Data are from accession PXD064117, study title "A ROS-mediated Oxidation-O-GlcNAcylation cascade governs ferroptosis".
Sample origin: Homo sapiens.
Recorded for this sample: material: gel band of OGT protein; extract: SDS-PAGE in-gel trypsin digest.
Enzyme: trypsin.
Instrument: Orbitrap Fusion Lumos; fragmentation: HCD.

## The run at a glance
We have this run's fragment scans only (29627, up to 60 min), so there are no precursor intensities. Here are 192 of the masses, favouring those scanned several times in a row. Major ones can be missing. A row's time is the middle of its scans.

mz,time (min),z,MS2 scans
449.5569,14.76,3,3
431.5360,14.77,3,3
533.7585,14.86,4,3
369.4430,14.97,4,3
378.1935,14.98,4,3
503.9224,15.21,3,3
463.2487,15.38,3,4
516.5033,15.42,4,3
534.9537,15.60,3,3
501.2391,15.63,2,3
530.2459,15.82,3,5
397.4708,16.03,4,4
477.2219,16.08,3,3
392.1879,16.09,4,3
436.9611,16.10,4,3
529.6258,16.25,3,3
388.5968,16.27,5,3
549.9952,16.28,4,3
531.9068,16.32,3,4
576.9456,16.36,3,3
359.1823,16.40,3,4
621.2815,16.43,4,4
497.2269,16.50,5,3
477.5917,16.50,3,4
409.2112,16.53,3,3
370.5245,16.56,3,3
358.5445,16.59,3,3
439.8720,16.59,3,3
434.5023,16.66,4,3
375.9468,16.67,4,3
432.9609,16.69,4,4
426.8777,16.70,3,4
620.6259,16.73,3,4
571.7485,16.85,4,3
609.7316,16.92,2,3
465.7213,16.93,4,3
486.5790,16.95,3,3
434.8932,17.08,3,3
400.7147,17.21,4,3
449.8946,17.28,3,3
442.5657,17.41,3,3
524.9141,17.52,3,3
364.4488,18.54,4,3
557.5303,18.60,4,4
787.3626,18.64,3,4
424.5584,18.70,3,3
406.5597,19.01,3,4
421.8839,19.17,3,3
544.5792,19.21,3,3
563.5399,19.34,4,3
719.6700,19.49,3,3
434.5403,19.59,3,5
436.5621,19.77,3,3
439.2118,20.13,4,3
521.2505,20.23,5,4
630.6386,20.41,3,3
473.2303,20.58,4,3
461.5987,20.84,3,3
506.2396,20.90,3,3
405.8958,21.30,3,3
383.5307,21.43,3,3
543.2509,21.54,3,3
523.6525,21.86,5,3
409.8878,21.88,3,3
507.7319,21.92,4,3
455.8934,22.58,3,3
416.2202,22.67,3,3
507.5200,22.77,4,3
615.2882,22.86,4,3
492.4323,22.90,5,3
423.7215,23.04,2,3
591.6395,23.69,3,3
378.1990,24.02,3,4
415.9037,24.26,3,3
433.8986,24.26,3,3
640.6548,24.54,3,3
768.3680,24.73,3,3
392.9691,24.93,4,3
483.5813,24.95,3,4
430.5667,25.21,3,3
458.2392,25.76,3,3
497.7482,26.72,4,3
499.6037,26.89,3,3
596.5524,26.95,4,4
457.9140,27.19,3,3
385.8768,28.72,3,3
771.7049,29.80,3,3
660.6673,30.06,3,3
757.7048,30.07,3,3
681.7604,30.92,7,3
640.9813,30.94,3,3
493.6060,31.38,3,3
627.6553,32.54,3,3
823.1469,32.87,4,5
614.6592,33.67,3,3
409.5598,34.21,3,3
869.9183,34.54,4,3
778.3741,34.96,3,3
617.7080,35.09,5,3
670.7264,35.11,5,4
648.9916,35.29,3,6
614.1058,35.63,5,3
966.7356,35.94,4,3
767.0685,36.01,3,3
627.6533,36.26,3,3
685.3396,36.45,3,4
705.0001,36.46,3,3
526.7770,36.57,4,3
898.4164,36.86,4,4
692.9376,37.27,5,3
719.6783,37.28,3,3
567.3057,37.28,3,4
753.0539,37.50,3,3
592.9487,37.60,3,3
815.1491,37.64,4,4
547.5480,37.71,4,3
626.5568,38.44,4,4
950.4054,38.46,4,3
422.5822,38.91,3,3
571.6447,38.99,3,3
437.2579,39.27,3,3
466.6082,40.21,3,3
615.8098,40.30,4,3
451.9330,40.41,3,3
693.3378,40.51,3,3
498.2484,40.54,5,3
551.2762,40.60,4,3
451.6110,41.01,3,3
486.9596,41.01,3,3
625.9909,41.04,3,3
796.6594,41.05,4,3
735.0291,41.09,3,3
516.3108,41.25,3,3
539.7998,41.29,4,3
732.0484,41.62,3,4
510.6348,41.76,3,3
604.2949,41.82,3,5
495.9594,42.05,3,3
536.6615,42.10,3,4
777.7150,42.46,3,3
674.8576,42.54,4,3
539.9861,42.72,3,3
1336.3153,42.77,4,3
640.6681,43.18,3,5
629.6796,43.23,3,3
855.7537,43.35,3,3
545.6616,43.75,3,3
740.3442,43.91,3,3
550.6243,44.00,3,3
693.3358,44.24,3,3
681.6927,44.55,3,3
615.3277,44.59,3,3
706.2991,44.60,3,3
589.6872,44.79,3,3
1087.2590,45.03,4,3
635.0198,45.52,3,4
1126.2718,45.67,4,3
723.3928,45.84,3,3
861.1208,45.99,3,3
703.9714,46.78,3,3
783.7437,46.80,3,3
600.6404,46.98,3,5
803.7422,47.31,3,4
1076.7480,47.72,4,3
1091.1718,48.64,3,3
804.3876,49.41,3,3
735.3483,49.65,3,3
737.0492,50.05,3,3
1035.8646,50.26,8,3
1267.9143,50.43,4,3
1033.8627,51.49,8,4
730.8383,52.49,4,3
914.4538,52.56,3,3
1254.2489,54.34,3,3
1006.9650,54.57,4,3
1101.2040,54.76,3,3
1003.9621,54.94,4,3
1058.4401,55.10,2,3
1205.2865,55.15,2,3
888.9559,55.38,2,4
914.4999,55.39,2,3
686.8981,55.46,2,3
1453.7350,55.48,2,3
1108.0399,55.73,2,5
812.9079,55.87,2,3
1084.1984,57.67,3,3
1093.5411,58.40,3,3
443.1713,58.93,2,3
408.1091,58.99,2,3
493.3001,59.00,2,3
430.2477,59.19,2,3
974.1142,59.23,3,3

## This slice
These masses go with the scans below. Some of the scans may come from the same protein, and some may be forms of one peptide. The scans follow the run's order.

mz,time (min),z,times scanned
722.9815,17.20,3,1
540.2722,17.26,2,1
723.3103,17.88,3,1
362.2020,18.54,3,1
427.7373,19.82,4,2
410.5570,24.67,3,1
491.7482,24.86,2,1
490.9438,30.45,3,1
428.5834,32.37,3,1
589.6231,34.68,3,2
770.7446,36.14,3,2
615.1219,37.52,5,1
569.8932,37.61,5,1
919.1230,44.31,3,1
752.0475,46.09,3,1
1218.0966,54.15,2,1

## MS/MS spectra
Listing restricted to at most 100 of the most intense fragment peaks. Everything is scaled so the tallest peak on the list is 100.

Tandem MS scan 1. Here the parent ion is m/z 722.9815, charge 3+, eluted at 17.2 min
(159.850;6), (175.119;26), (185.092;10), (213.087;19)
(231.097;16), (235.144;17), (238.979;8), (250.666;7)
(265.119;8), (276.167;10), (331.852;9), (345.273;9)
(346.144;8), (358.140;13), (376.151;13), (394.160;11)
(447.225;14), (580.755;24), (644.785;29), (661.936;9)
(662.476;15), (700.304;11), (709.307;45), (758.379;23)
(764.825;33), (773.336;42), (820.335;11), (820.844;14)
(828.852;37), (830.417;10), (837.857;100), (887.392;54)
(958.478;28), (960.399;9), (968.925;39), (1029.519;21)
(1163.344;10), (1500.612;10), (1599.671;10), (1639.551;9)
Fragment assignments:
175.119	y1
213.087	b2-H2O
231.097	b2
265.119	int TY
376.151	b3-H2O
394.160	b3
580.755	y10++
644.785	y11++
700.304	y12-H2O++
709.307	y12++
764.825	y13-NH3++
773.336	y13++
828.852	y14-H2O++
837.857	y14++
887.392	y15++
968.925	y16++
Suggested sequence: ETYVEQEQGENANDRNDR, probability 0.90

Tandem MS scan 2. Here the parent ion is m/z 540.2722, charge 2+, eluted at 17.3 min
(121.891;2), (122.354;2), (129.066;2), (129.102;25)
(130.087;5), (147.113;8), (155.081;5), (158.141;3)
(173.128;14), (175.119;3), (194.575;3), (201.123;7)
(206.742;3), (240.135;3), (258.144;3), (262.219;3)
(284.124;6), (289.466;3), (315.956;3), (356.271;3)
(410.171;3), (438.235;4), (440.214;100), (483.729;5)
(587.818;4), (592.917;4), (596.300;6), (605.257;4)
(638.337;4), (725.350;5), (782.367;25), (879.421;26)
Fragment assignments:
129.102	y1-H2O
130.087	y1-NH3
147.113	y1
155.081	int PG
173.128	a2
201.123	b2
258.144	y2-NH3
284.124	int PGE
438.235	y3
440.214	y8++
483.729	y9++
596.300	y5
605.257	int PGESAY
725.350	y6
782.367	y7
879.421	y8
Suggested sequence: LSPGESAYQK, probability 0.99

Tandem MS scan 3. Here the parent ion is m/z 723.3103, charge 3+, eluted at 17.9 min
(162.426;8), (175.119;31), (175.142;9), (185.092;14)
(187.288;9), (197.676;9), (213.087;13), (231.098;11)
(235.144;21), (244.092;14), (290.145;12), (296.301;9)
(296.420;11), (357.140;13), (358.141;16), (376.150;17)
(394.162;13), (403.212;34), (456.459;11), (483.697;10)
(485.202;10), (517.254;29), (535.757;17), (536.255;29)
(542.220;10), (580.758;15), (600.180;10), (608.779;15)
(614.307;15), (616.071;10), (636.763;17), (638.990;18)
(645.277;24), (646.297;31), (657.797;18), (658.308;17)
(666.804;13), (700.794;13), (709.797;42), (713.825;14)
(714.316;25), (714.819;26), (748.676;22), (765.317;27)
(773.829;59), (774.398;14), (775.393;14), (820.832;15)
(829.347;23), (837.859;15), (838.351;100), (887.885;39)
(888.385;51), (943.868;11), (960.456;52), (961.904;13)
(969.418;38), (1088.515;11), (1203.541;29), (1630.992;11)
Relative to scan 1, the neutral mass is about 0.99 Da heavier. The peaks in common include scan 1's b2, b3, y1 and y10++. Moved by the same mass, divided by the ion's charge: scan 1's y11++ to 645.277, y12++ to 709.797, y13++ to 773.829, y14++ to 838.351, y15++ to 887.885.
Fragment assignments:
175.119	y1
213.087	b2-H2O
231.098	b2
290.145	y2
376.150	b3-H2O
394.162	b3
580.758	y10++
636.763	y11-NH3++
645.277	y11++
700.794	y12-H2O++
709.797	y12++
765.317	y13-NH3++
773.829	y13++
829.347	y14-H2O++
838.351	y14++
887.885	y15++
888.385	y15++ 13C
969.418	y16++
Suggested sequence: ETYVEQEQ(+0.98)GENANDRNDR, probability 0.70; else ETYVEQEQGENANDRN(+0.98)DR, probability 0.15; else ETYVEQEQGEN(+0.98)ANDRNDR, probability 0.10; else ETYVEQEQGENAN(+0.98)DRNDR, probability 0.05
The site of the modification is ambiguous.

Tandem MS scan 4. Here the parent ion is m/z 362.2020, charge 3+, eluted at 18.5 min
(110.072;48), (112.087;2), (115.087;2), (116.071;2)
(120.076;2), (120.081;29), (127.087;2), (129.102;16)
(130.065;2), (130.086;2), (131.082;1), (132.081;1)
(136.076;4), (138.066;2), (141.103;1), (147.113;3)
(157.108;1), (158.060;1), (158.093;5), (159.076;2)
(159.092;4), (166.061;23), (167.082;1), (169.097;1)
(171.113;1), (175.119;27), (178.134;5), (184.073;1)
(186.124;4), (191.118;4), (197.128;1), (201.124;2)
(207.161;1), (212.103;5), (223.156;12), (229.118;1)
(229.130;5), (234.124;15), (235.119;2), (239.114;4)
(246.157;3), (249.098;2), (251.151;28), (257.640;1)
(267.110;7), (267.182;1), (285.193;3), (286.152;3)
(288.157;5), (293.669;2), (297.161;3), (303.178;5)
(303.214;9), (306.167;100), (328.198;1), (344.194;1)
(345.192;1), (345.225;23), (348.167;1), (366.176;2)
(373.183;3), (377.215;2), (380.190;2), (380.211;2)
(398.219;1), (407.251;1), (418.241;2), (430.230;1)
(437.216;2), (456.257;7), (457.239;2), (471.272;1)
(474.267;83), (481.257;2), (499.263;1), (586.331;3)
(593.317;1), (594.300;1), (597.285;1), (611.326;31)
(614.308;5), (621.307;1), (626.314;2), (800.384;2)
Fragment assignments:
110.072	immonium H
112.087	immonium R-NH3
120.081	immonium F
141.103	int PA-CO
157.108	y1-H2O
158.093	y1-NH3
169.097	int PA
175.119	y1
223.156	a2
251.151	b2
293.669	y5++
303.214	y2
344.194	y6++
380.211	b3-H2O
398.219	b3
418.241	y3
471.272	y4-H2O
474.267	y8++
481.257	b4-H2O
499.263	b4
586.331	y5
Suggested sequence: HLFTPADKR, probability 0.99

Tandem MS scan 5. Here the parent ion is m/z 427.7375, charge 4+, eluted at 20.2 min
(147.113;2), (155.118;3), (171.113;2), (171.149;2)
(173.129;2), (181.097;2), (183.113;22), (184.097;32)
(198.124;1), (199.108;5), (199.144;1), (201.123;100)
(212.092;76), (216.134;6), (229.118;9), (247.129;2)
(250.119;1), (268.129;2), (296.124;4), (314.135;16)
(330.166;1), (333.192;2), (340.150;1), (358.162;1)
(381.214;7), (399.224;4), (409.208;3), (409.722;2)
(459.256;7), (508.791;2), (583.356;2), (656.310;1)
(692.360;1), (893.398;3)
Fragment assignments:
147.113	y1
409.722	y7++
459.256	y8++
508.791	y9++
692.360	b6
Suggested sequence: LKETGYVVERPSTTK, probability 0.90

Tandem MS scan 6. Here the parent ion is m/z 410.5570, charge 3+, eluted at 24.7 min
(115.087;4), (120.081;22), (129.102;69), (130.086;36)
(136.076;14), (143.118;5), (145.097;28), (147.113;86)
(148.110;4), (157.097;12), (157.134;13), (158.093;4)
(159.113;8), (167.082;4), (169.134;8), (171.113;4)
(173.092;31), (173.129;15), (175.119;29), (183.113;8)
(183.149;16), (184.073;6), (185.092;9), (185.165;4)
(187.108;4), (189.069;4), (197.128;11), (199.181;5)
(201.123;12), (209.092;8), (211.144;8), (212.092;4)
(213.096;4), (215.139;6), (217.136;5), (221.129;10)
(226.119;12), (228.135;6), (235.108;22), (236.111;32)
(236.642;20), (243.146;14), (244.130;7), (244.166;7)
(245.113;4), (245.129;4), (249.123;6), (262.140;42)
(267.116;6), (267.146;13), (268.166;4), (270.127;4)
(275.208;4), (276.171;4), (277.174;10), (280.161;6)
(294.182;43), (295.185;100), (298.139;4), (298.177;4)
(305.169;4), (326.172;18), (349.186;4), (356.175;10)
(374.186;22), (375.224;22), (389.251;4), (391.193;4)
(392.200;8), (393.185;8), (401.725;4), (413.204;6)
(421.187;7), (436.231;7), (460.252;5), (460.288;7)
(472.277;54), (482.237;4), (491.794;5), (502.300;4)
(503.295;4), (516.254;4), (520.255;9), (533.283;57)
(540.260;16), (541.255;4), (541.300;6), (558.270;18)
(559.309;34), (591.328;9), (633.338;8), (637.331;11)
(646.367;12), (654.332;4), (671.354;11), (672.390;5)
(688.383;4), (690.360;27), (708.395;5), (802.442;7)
Fragment assignments:
129.102	y1-H2O
130.086	y1-NH3
147.113	y1
226.119	b2-NH3
236.642	y4++
243.146	b2
244.130	y2-H2O
245.113	y2-NH3
262.140	y2
280.161	y5++
298.177	int PSL
326.172	int PID
356.175	b3-H2O
374.186	b3
375.224	y3
413.204	int SPID
472.277	y4
540.260	b5-H2O
541.300	y5-H2O
558.270	b5
559.309	y5
654.332	b6-NH3
671.354	b6
672.390	y6
Suggested sequence: NKMPSLSPIDK, probability 0.99

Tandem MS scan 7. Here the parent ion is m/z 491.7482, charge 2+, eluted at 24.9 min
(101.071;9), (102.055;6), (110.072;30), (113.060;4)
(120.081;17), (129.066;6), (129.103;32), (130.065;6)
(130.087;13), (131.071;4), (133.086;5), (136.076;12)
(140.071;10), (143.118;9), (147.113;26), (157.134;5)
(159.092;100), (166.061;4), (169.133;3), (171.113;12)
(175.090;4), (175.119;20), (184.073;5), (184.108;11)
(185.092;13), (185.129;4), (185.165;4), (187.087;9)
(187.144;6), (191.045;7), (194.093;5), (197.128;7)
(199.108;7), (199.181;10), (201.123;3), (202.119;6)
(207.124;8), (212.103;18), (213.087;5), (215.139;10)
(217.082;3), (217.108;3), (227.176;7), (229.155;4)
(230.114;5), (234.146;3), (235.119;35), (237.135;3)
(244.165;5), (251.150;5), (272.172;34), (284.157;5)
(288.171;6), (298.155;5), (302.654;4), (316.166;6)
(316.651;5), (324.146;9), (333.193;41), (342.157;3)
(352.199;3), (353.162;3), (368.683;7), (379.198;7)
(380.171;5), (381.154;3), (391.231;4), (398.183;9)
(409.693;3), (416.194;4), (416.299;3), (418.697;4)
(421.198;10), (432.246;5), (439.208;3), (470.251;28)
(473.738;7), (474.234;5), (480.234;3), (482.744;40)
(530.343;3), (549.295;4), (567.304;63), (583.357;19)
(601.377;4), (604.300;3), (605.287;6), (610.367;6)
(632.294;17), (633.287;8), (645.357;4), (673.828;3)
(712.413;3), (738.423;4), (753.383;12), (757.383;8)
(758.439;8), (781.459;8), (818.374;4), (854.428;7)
Fragment assignments:
101.071	a1
110.072	immonium H
129.103	y1-H2O
130.087	y1-NH3
147.113	y1
159.092	immonium W
202.119	a2
207.124	int PH-CO
212.103	b2-H2O
213.087	b2-NH3
230.114	b2
235.119	int PH
284.157	y4++
316.166	y2-NH3
316.651	b5-H2O++
324.146	int HW
333.193	y2
368.683	y5-NH3++
398.183	b3-H2O
409.693	b6-H2O++
416.194	b3
418.697	b6++
421.198	int WPH
470.251	y3
482.744	precursor-H2O++
549.295	y4-H2O
567.304	y4
632.294	b5-H2O
753.383	y5
818.374	b6-H2O
854.428	y6
Suggested sequence: QTWPHWK, probability 0.99

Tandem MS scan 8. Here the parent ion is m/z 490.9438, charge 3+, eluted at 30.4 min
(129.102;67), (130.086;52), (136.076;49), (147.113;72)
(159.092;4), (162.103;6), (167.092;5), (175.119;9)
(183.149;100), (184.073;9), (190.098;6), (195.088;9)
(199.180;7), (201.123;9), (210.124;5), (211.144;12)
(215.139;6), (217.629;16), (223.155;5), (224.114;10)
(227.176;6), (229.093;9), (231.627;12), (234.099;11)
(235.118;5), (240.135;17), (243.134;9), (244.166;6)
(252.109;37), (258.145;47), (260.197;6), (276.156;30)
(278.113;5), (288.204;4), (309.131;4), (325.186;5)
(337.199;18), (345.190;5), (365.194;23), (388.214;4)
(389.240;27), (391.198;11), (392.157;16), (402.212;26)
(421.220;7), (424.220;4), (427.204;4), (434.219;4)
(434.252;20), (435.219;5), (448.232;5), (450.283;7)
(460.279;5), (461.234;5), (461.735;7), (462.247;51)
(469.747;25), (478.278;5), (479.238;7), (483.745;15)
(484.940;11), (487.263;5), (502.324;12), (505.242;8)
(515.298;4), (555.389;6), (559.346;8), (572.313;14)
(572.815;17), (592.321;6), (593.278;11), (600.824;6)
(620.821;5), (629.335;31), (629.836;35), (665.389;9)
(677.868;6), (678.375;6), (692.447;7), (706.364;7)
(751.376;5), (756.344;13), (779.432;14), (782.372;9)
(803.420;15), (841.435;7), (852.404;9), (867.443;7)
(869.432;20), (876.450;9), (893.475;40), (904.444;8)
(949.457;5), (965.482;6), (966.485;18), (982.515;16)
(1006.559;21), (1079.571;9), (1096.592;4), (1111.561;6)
Fragment assignments: none made
Suggested sequence: no reliable match

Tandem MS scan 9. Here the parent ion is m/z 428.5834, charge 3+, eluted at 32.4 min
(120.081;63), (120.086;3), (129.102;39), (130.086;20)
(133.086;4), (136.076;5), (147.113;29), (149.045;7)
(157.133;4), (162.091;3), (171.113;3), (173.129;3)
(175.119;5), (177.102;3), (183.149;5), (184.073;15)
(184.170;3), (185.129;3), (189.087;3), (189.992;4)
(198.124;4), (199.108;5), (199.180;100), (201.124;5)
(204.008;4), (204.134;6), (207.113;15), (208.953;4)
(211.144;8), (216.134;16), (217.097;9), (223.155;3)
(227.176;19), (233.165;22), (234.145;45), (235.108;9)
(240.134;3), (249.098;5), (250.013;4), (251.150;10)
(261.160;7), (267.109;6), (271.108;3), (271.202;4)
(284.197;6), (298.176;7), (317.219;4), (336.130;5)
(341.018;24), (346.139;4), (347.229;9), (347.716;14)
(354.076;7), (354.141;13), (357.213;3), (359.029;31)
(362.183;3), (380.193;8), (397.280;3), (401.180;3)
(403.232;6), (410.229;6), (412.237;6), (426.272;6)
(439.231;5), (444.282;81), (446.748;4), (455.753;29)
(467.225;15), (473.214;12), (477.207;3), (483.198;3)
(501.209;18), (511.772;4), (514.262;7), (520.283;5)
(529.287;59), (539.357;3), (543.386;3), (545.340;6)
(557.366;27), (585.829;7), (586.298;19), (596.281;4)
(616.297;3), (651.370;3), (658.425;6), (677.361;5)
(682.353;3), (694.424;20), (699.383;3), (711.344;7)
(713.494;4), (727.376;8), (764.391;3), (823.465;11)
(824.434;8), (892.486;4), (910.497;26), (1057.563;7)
Fragment assignments:
120.081	immonium F
129.102	y1-H2O
130.086	y1-NH3
147.113	y1
173.129	int LS-CO
183.149	int LP-CO
199.180	a2
201.124	int LS
207.113	int FS-CO
211.144	int LP
216.134	y2-H2O
217.097	int FS-H2O
223.155	int HL-CO
227.176	b2
233.165	int IF-CO
234.145	y2
235.108	int FS
249.098	int EH-H2O
251.150	int HL
261.160	int IF
267.109	int EH
298.176	int PLS
336.130	int SEH-H2O
347.229	y3
347.716	y6++
354.141	int SEH
362.183	int EHL-H2O
380.193	int EHL
403.232	y7-H2O++
412.237	y7++
426.272	y4-H2O
444.282	y4
446.748	y8-H2O++
455.753	y8++
467.225	int SEHL
501.209	int FSEH
520.283	y9-H2O++
529.287	y9++
539.357	y5-H2O
557.366	y5
585.829	y10++
694.424	y6
699.383	a6
727.376	b6
823.465	y7
892.486	y8-H2O
910.497	y8
1057.563	y9
Suggested sequence: IIFSEHLPLSK, probability 0.99

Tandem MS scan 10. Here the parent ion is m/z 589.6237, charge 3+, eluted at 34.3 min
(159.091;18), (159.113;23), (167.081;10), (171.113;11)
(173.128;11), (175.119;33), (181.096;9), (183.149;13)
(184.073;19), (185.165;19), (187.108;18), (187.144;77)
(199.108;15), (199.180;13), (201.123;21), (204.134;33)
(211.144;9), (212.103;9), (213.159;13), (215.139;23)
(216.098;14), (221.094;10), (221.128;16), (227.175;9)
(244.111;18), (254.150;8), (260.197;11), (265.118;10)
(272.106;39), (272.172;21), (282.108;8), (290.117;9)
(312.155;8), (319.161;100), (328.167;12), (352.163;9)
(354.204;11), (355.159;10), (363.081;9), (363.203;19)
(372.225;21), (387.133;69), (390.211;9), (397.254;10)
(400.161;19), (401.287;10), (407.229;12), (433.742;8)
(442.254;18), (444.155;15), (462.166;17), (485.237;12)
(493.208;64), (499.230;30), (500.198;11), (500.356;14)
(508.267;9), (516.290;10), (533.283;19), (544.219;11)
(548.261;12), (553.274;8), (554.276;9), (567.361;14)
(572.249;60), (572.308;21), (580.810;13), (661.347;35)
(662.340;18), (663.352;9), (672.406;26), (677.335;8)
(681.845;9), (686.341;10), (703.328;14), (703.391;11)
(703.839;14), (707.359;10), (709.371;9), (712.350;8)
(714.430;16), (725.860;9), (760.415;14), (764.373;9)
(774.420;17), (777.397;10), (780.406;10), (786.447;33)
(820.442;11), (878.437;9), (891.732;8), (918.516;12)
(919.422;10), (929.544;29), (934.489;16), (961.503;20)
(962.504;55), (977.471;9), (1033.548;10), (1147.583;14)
Fragment assignments:
159.113	a2
187.108	b2
260.197	y2
397.254	y3
508.267	y9-H2O++
567.361	y5
681.845	y12++
714.430	y6
918.516	y8
1033.548	y9
1147.583	y10
Suggested sequence: VSMSSQNDGFFAVHLK, probability 0.90

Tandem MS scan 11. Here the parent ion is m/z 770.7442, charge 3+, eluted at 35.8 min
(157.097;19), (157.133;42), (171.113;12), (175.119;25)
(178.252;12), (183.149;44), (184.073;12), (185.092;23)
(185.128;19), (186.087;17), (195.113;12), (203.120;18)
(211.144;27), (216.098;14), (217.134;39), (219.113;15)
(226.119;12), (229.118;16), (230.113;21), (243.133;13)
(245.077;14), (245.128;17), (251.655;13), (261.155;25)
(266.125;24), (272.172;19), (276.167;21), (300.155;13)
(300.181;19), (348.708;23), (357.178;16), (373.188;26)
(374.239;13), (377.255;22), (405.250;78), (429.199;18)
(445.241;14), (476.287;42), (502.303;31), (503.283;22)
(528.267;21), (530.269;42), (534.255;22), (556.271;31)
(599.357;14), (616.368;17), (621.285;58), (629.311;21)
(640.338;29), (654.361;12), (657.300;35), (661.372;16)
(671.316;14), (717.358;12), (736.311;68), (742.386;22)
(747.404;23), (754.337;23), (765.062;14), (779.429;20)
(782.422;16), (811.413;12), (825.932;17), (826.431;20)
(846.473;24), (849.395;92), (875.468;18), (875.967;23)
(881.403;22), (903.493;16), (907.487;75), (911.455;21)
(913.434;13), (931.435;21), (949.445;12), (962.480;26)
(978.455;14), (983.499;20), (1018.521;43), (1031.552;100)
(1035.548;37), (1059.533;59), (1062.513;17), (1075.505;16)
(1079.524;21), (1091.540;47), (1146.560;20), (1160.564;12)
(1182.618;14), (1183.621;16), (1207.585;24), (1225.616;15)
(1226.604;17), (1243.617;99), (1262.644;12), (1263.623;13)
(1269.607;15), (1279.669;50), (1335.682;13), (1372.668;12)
Fragment assignments:
261.155	y2
357.178	int EIN
373.188	int QPF
374.239	y3
445.241	y8-H2O++
476.287	b4
503.283	y4
556.271	int PSSVGQ
616.368	y5
640.338	y11++
747.404	b7
765.062	precursor-NH3+++
779.429	y6
825.932	y15++
826.431	y15++ 13C
846.473	b8
903.493	b9
907.487	y8
1018.521	y9-NH3
1031.552	b10
1035.548	y9
1182.618	y10
1183.621	y10 13C
1262.644	y11-NH3
1279.669	y11
Suggested sequence: KALYPSSVGQPFQGAYLEINK, probability 0.99

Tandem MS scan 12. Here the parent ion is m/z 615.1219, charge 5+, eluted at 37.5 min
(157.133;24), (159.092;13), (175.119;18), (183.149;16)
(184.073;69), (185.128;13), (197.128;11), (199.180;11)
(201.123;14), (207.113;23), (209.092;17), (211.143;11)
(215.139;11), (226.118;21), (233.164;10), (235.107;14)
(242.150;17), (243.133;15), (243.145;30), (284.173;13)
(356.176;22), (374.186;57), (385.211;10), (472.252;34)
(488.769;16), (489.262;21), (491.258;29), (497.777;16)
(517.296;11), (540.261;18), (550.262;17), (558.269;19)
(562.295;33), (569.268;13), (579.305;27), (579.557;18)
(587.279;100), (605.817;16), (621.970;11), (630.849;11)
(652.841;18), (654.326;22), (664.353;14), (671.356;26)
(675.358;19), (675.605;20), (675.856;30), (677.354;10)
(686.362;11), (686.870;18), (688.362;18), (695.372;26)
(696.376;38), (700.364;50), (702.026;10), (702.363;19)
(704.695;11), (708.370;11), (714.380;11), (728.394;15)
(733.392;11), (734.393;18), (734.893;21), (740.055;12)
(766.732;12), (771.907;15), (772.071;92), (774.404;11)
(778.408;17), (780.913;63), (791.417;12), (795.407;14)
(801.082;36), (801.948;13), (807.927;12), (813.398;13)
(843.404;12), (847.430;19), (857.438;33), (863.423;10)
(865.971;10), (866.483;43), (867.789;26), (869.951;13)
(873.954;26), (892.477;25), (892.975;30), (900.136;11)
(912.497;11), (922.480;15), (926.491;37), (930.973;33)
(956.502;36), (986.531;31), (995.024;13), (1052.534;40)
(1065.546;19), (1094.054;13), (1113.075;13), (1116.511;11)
Compared with scan 6, this peptide measures about 1841.92 Da heavier. Recurring here: scan 6's b2, b3, b5 and b6.
Fragment assignments:
159.092	immonium W
183.149	int PI-CO
201.123	int SL
211.143	int PI
226.118	b2-NH3
243.145	b2
284.173	y2
356.176	b3-H2O
374.186	b3
385.211	int PSLS
472.252	y4
540.261	b5-H2O
558.269	b5
562.295	y9++
569.268	y5-H2O
587.279	y5
654.326	b6-NH3
671.356	b6
700.364	y6
702.026	y17+++
702.363	y17+++ 13C
704.695	b18+++
771.907	y13-H2O++
772.071	y19+++
780.913	y13++
791.417	b20+++
801.082	y20+++
847.430	y7
867.789	y22+++
873.954	y14++
900.136	y23+++
930.973	y15++
995.024	y16++
1052.534	y17++
1065.546	b10-H2O
1113.075	b19++
Suggested sequence: NKMPSLSPIDKNWPSRPYLFLDSTHK, probability 0.99

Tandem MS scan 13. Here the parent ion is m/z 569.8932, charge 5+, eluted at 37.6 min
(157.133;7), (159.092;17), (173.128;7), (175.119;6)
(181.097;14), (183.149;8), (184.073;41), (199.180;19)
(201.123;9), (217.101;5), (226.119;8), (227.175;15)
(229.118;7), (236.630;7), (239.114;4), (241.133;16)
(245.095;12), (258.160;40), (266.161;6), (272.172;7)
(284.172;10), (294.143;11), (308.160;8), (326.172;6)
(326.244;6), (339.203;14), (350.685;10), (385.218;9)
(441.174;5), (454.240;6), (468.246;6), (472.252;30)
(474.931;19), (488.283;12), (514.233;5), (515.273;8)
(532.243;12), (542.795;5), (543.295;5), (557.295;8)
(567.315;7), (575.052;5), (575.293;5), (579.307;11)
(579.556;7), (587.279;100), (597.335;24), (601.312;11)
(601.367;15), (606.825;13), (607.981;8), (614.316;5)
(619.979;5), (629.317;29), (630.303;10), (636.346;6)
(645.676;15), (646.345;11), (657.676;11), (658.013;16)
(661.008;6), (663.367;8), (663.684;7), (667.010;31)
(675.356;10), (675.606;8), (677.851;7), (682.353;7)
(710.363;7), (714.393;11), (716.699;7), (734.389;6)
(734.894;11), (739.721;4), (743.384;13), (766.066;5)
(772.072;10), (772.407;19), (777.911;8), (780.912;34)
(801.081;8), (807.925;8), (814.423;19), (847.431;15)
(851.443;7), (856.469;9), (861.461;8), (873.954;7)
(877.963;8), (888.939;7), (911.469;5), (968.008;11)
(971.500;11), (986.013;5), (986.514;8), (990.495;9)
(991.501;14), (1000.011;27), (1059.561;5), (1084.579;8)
Relative to scan 12, the neutral mass is about 226.14 Da lighter. The peaks in common include scan 12's y2, y4, y5, y7, y13++, y14++, y19+++ and y20+++. Moved by the same mass, divided by the ion's charge: that scan's b18+++ to 629.317 (b16+++ here), b19++ to 1000.011 (b17++ here).
Fragment assignments:
159.092	immonium W
181.097	b2-CH4SO
217.101	a2
236.630	y4++
245.095	b2
266.161	y2-H2O
284.172	y2
294.143	y5++
326.172	int PID
350.685	y6++
385.218	y3
441.174	int DSTH
454.240	y4-H2O
468.246	b5-CH4SO
472.252	y4
514.233	b5-H2O
532.243	b5
587.279	y5
601.312	int PSRPY
629.317	b16+++
663.684	y16+++
667.010	b17+++
682.353	y6-H2O
714.393	int PSRPYL
739.721	y18+++
772.072	y19+++
772.407	y13-NH3++
780.912	y13++
801.081	y20+++
847.431	y7
873.954	y14++
986.013	y16-H2O++
986.514	y16-NH3++
991.501	b17-NH3++
1000.011	b17++
Suggested sequence: M(+15.99)PSLSPIDKNWPSRPYLFLDSTHK, probability 0.99

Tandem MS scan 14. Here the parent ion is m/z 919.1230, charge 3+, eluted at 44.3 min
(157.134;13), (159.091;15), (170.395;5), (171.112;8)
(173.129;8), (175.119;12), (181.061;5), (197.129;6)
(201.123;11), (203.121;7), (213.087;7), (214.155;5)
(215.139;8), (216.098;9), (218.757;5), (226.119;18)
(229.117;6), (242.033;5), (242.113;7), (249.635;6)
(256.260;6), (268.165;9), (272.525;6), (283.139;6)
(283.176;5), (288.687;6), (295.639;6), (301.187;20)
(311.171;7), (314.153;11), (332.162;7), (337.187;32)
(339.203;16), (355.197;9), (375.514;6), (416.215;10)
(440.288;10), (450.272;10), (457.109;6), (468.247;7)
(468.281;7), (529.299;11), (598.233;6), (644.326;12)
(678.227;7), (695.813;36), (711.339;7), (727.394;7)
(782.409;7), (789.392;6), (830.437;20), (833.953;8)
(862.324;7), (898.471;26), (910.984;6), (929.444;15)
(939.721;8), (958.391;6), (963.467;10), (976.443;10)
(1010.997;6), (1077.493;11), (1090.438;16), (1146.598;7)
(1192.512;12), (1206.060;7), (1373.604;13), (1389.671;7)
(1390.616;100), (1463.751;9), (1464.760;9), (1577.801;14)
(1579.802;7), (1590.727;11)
Fragment assignments:
268.165	int IPG
283.176	y3-H2O
301.187	y3
314.153	b3-H2O
332.162	b3
339.203	int PQI
355.197	int PGIS
416.215	y4
468.247	int EPQI
468.281	int PGISI
529.299	y5
644.326	y6
695.813	y13++
898.471	b8
929.444	y18++
976.443	y9
1077.493	y10
1192.512	y11
1373.604	y13-NH3
1390.616	y13
1590.727	y15
Suggested sequence: MSLVEPQIPGISIPTDTSNMDLN(+0.98)GPK, probability 0.90

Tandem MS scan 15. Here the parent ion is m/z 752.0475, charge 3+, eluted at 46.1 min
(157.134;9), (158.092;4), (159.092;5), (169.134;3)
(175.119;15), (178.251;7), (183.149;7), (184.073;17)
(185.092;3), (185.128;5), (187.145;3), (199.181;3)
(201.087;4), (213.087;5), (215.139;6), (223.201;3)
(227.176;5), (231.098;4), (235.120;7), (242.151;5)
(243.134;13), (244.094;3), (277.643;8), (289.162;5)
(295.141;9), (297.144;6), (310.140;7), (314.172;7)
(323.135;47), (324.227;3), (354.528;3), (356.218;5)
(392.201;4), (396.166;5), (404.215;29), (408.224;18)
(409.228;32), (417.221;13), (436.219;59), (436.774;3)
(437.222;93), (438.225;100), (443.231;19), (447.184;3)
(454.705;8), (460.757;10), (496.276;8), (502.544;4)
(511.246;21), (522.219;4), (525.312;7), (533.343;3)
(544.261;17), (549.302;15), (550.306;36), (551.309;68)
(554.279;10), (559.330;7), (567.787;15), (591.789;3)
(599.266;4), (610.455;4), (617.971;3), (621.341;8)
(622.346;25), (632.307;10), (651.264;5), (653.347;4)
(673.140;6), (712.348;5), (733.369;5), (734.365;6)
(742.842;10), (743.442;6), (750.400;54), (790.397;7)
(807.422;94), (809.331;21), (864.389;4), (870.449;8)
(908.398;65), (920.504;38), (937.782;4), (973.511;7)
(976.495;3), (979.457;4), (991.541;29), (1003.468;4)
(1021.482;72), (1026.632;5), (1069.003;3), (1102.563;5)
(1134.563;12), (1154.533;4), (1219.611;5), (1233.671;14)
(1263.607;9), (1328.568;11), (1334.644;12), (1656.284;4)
Fragment assignments:
158.092	y1-NH3
175.119	y1
242.151	int AIG
277.643	y4++
289.162	y2
310.140	b3
314.172	int LEA
356.218	int LLE
404.215	y7++
417.221	y3
460.757	y8++
496.276	y9++
522.219	b5
554.279	y4
599.266	int PDESAV
651.264	b6
653.347	y5
733.369	y6-NH3
750.400	y6
790.397	y7-NH3
807.422	y7
809.331	b8
908.398	b9
920.504	y8
991.541	y9
1003.468	b10-H2O
1021.482	b10
1134.563	b11
1233.671	y11
1263.607	b12
1334.644	b13
Suggested sequence: PPDPDESAVLLEAIGPVHQNR, probability 0.90

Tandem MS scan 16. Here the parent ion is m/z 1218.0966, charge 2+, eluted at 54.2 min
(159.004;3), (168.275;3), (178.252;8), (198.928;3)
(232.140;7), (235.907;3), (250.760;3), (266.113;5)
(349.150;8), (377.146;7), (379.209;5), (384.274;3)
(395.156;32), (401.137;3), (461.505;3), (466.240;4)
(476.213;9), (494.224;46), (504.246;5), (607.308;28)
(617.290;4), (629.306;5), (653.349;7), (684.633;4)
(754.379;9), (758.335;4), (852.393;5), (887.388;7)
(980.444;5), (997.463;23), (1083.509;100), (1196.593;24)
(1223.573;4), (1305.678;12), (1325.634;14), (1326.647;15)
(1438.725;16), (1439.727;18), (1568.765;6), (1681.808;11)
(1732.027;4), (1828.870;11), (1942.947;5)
Fragment assignments:
232.140	y2
377.146	b4-H2O
379.209	y3
395.156	b4
466.240	y4
476.213	b5-H2O
494.224	b5
504.246	int LFNE
607.308	b6
629.306	y5
754.379	b7
758.335	y6
887.388	y7
980.444	b9-NH3
997.463	b9
1083.509	y9
1196.593	y10
1325.634	y11
1326.647	y11 13C
1438.725	y12
1439.727	y12 13C
1681.808	y14
1828.870	y15
Suggested sequence: SGVEVLFNELEIPVEEYSFGR + a sodium ion in place of a proton (+21.982 Da) (site open), probability 0.90

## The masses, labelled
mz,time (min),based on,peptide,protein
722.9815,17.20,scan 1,ETYVEQEQGENANDRNDR,DIS3
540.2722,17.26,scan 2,LSPGESAYQK,PPP1R18
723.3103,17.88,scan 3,ETYVEQEQ(+0.98)GENANDRNDR (site uncertain),DIS3
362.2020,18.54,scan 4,HLFTPADKR,DIS3
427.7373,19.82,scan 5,LKETGYVVERPSTTK,BCLAF1
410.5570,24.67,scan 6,NKMPSLSPIDK,MYO1B
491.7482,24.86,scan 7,QTWPHWK,MYO1B
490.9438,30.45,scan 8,not assigned,-
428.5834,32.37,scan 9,IIFSEHLPLSK,DIS3
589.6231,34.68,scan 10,VSMSSQNDGFFAVHLK,MYO1B
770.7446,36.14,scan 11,KALYPSSVGQPFQGAYLEINK,MYO1B
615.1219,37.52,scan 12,NKMPSLSPIDKNWPSRPYLFLDSTHK,MYO1B
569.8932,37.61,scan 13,M(+15.99)PSLSPIDKNWPSRPYLFLDSTHK,MYO1B
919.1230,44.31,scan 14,MSLVEPQIPGISIPTDTSNMDLN(+0.98)GPK,DIS3
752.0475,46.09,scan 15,PPDPDESAVLLEAIGPVHQNR,PPP1R18
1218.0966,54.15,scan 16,"SGVEVLFNELEIPVEEYSFGR and a sodium ion in place of a proton (+21.982 Da), position not fixed by the fragments",MYO1B

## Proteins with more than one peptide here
- Scans 1, 3, 4, 9 and 14: 4 peptides of Exosome complex exonuclease RRP44 (DIS3, Q9Y2L1). These scans cover residues 130-147, 226-236, 371-379 and 925-950 of its 958 residues.
- Scans 2 and 15: 2 peptides of Phostensin (PPP1R18, Q6NYC8). These scans cover residues 69-89 and 223-232 of its 613 residues.
- Scans 6, 7, 10, 11, 12, 13 and 16: 7 peptides of Unconventional myosin-Ib (MYO1B, O43795). These scans cover residues 651-657, 662-682, 887-912, 952-972 and 1037-1052 of its 1136 residues.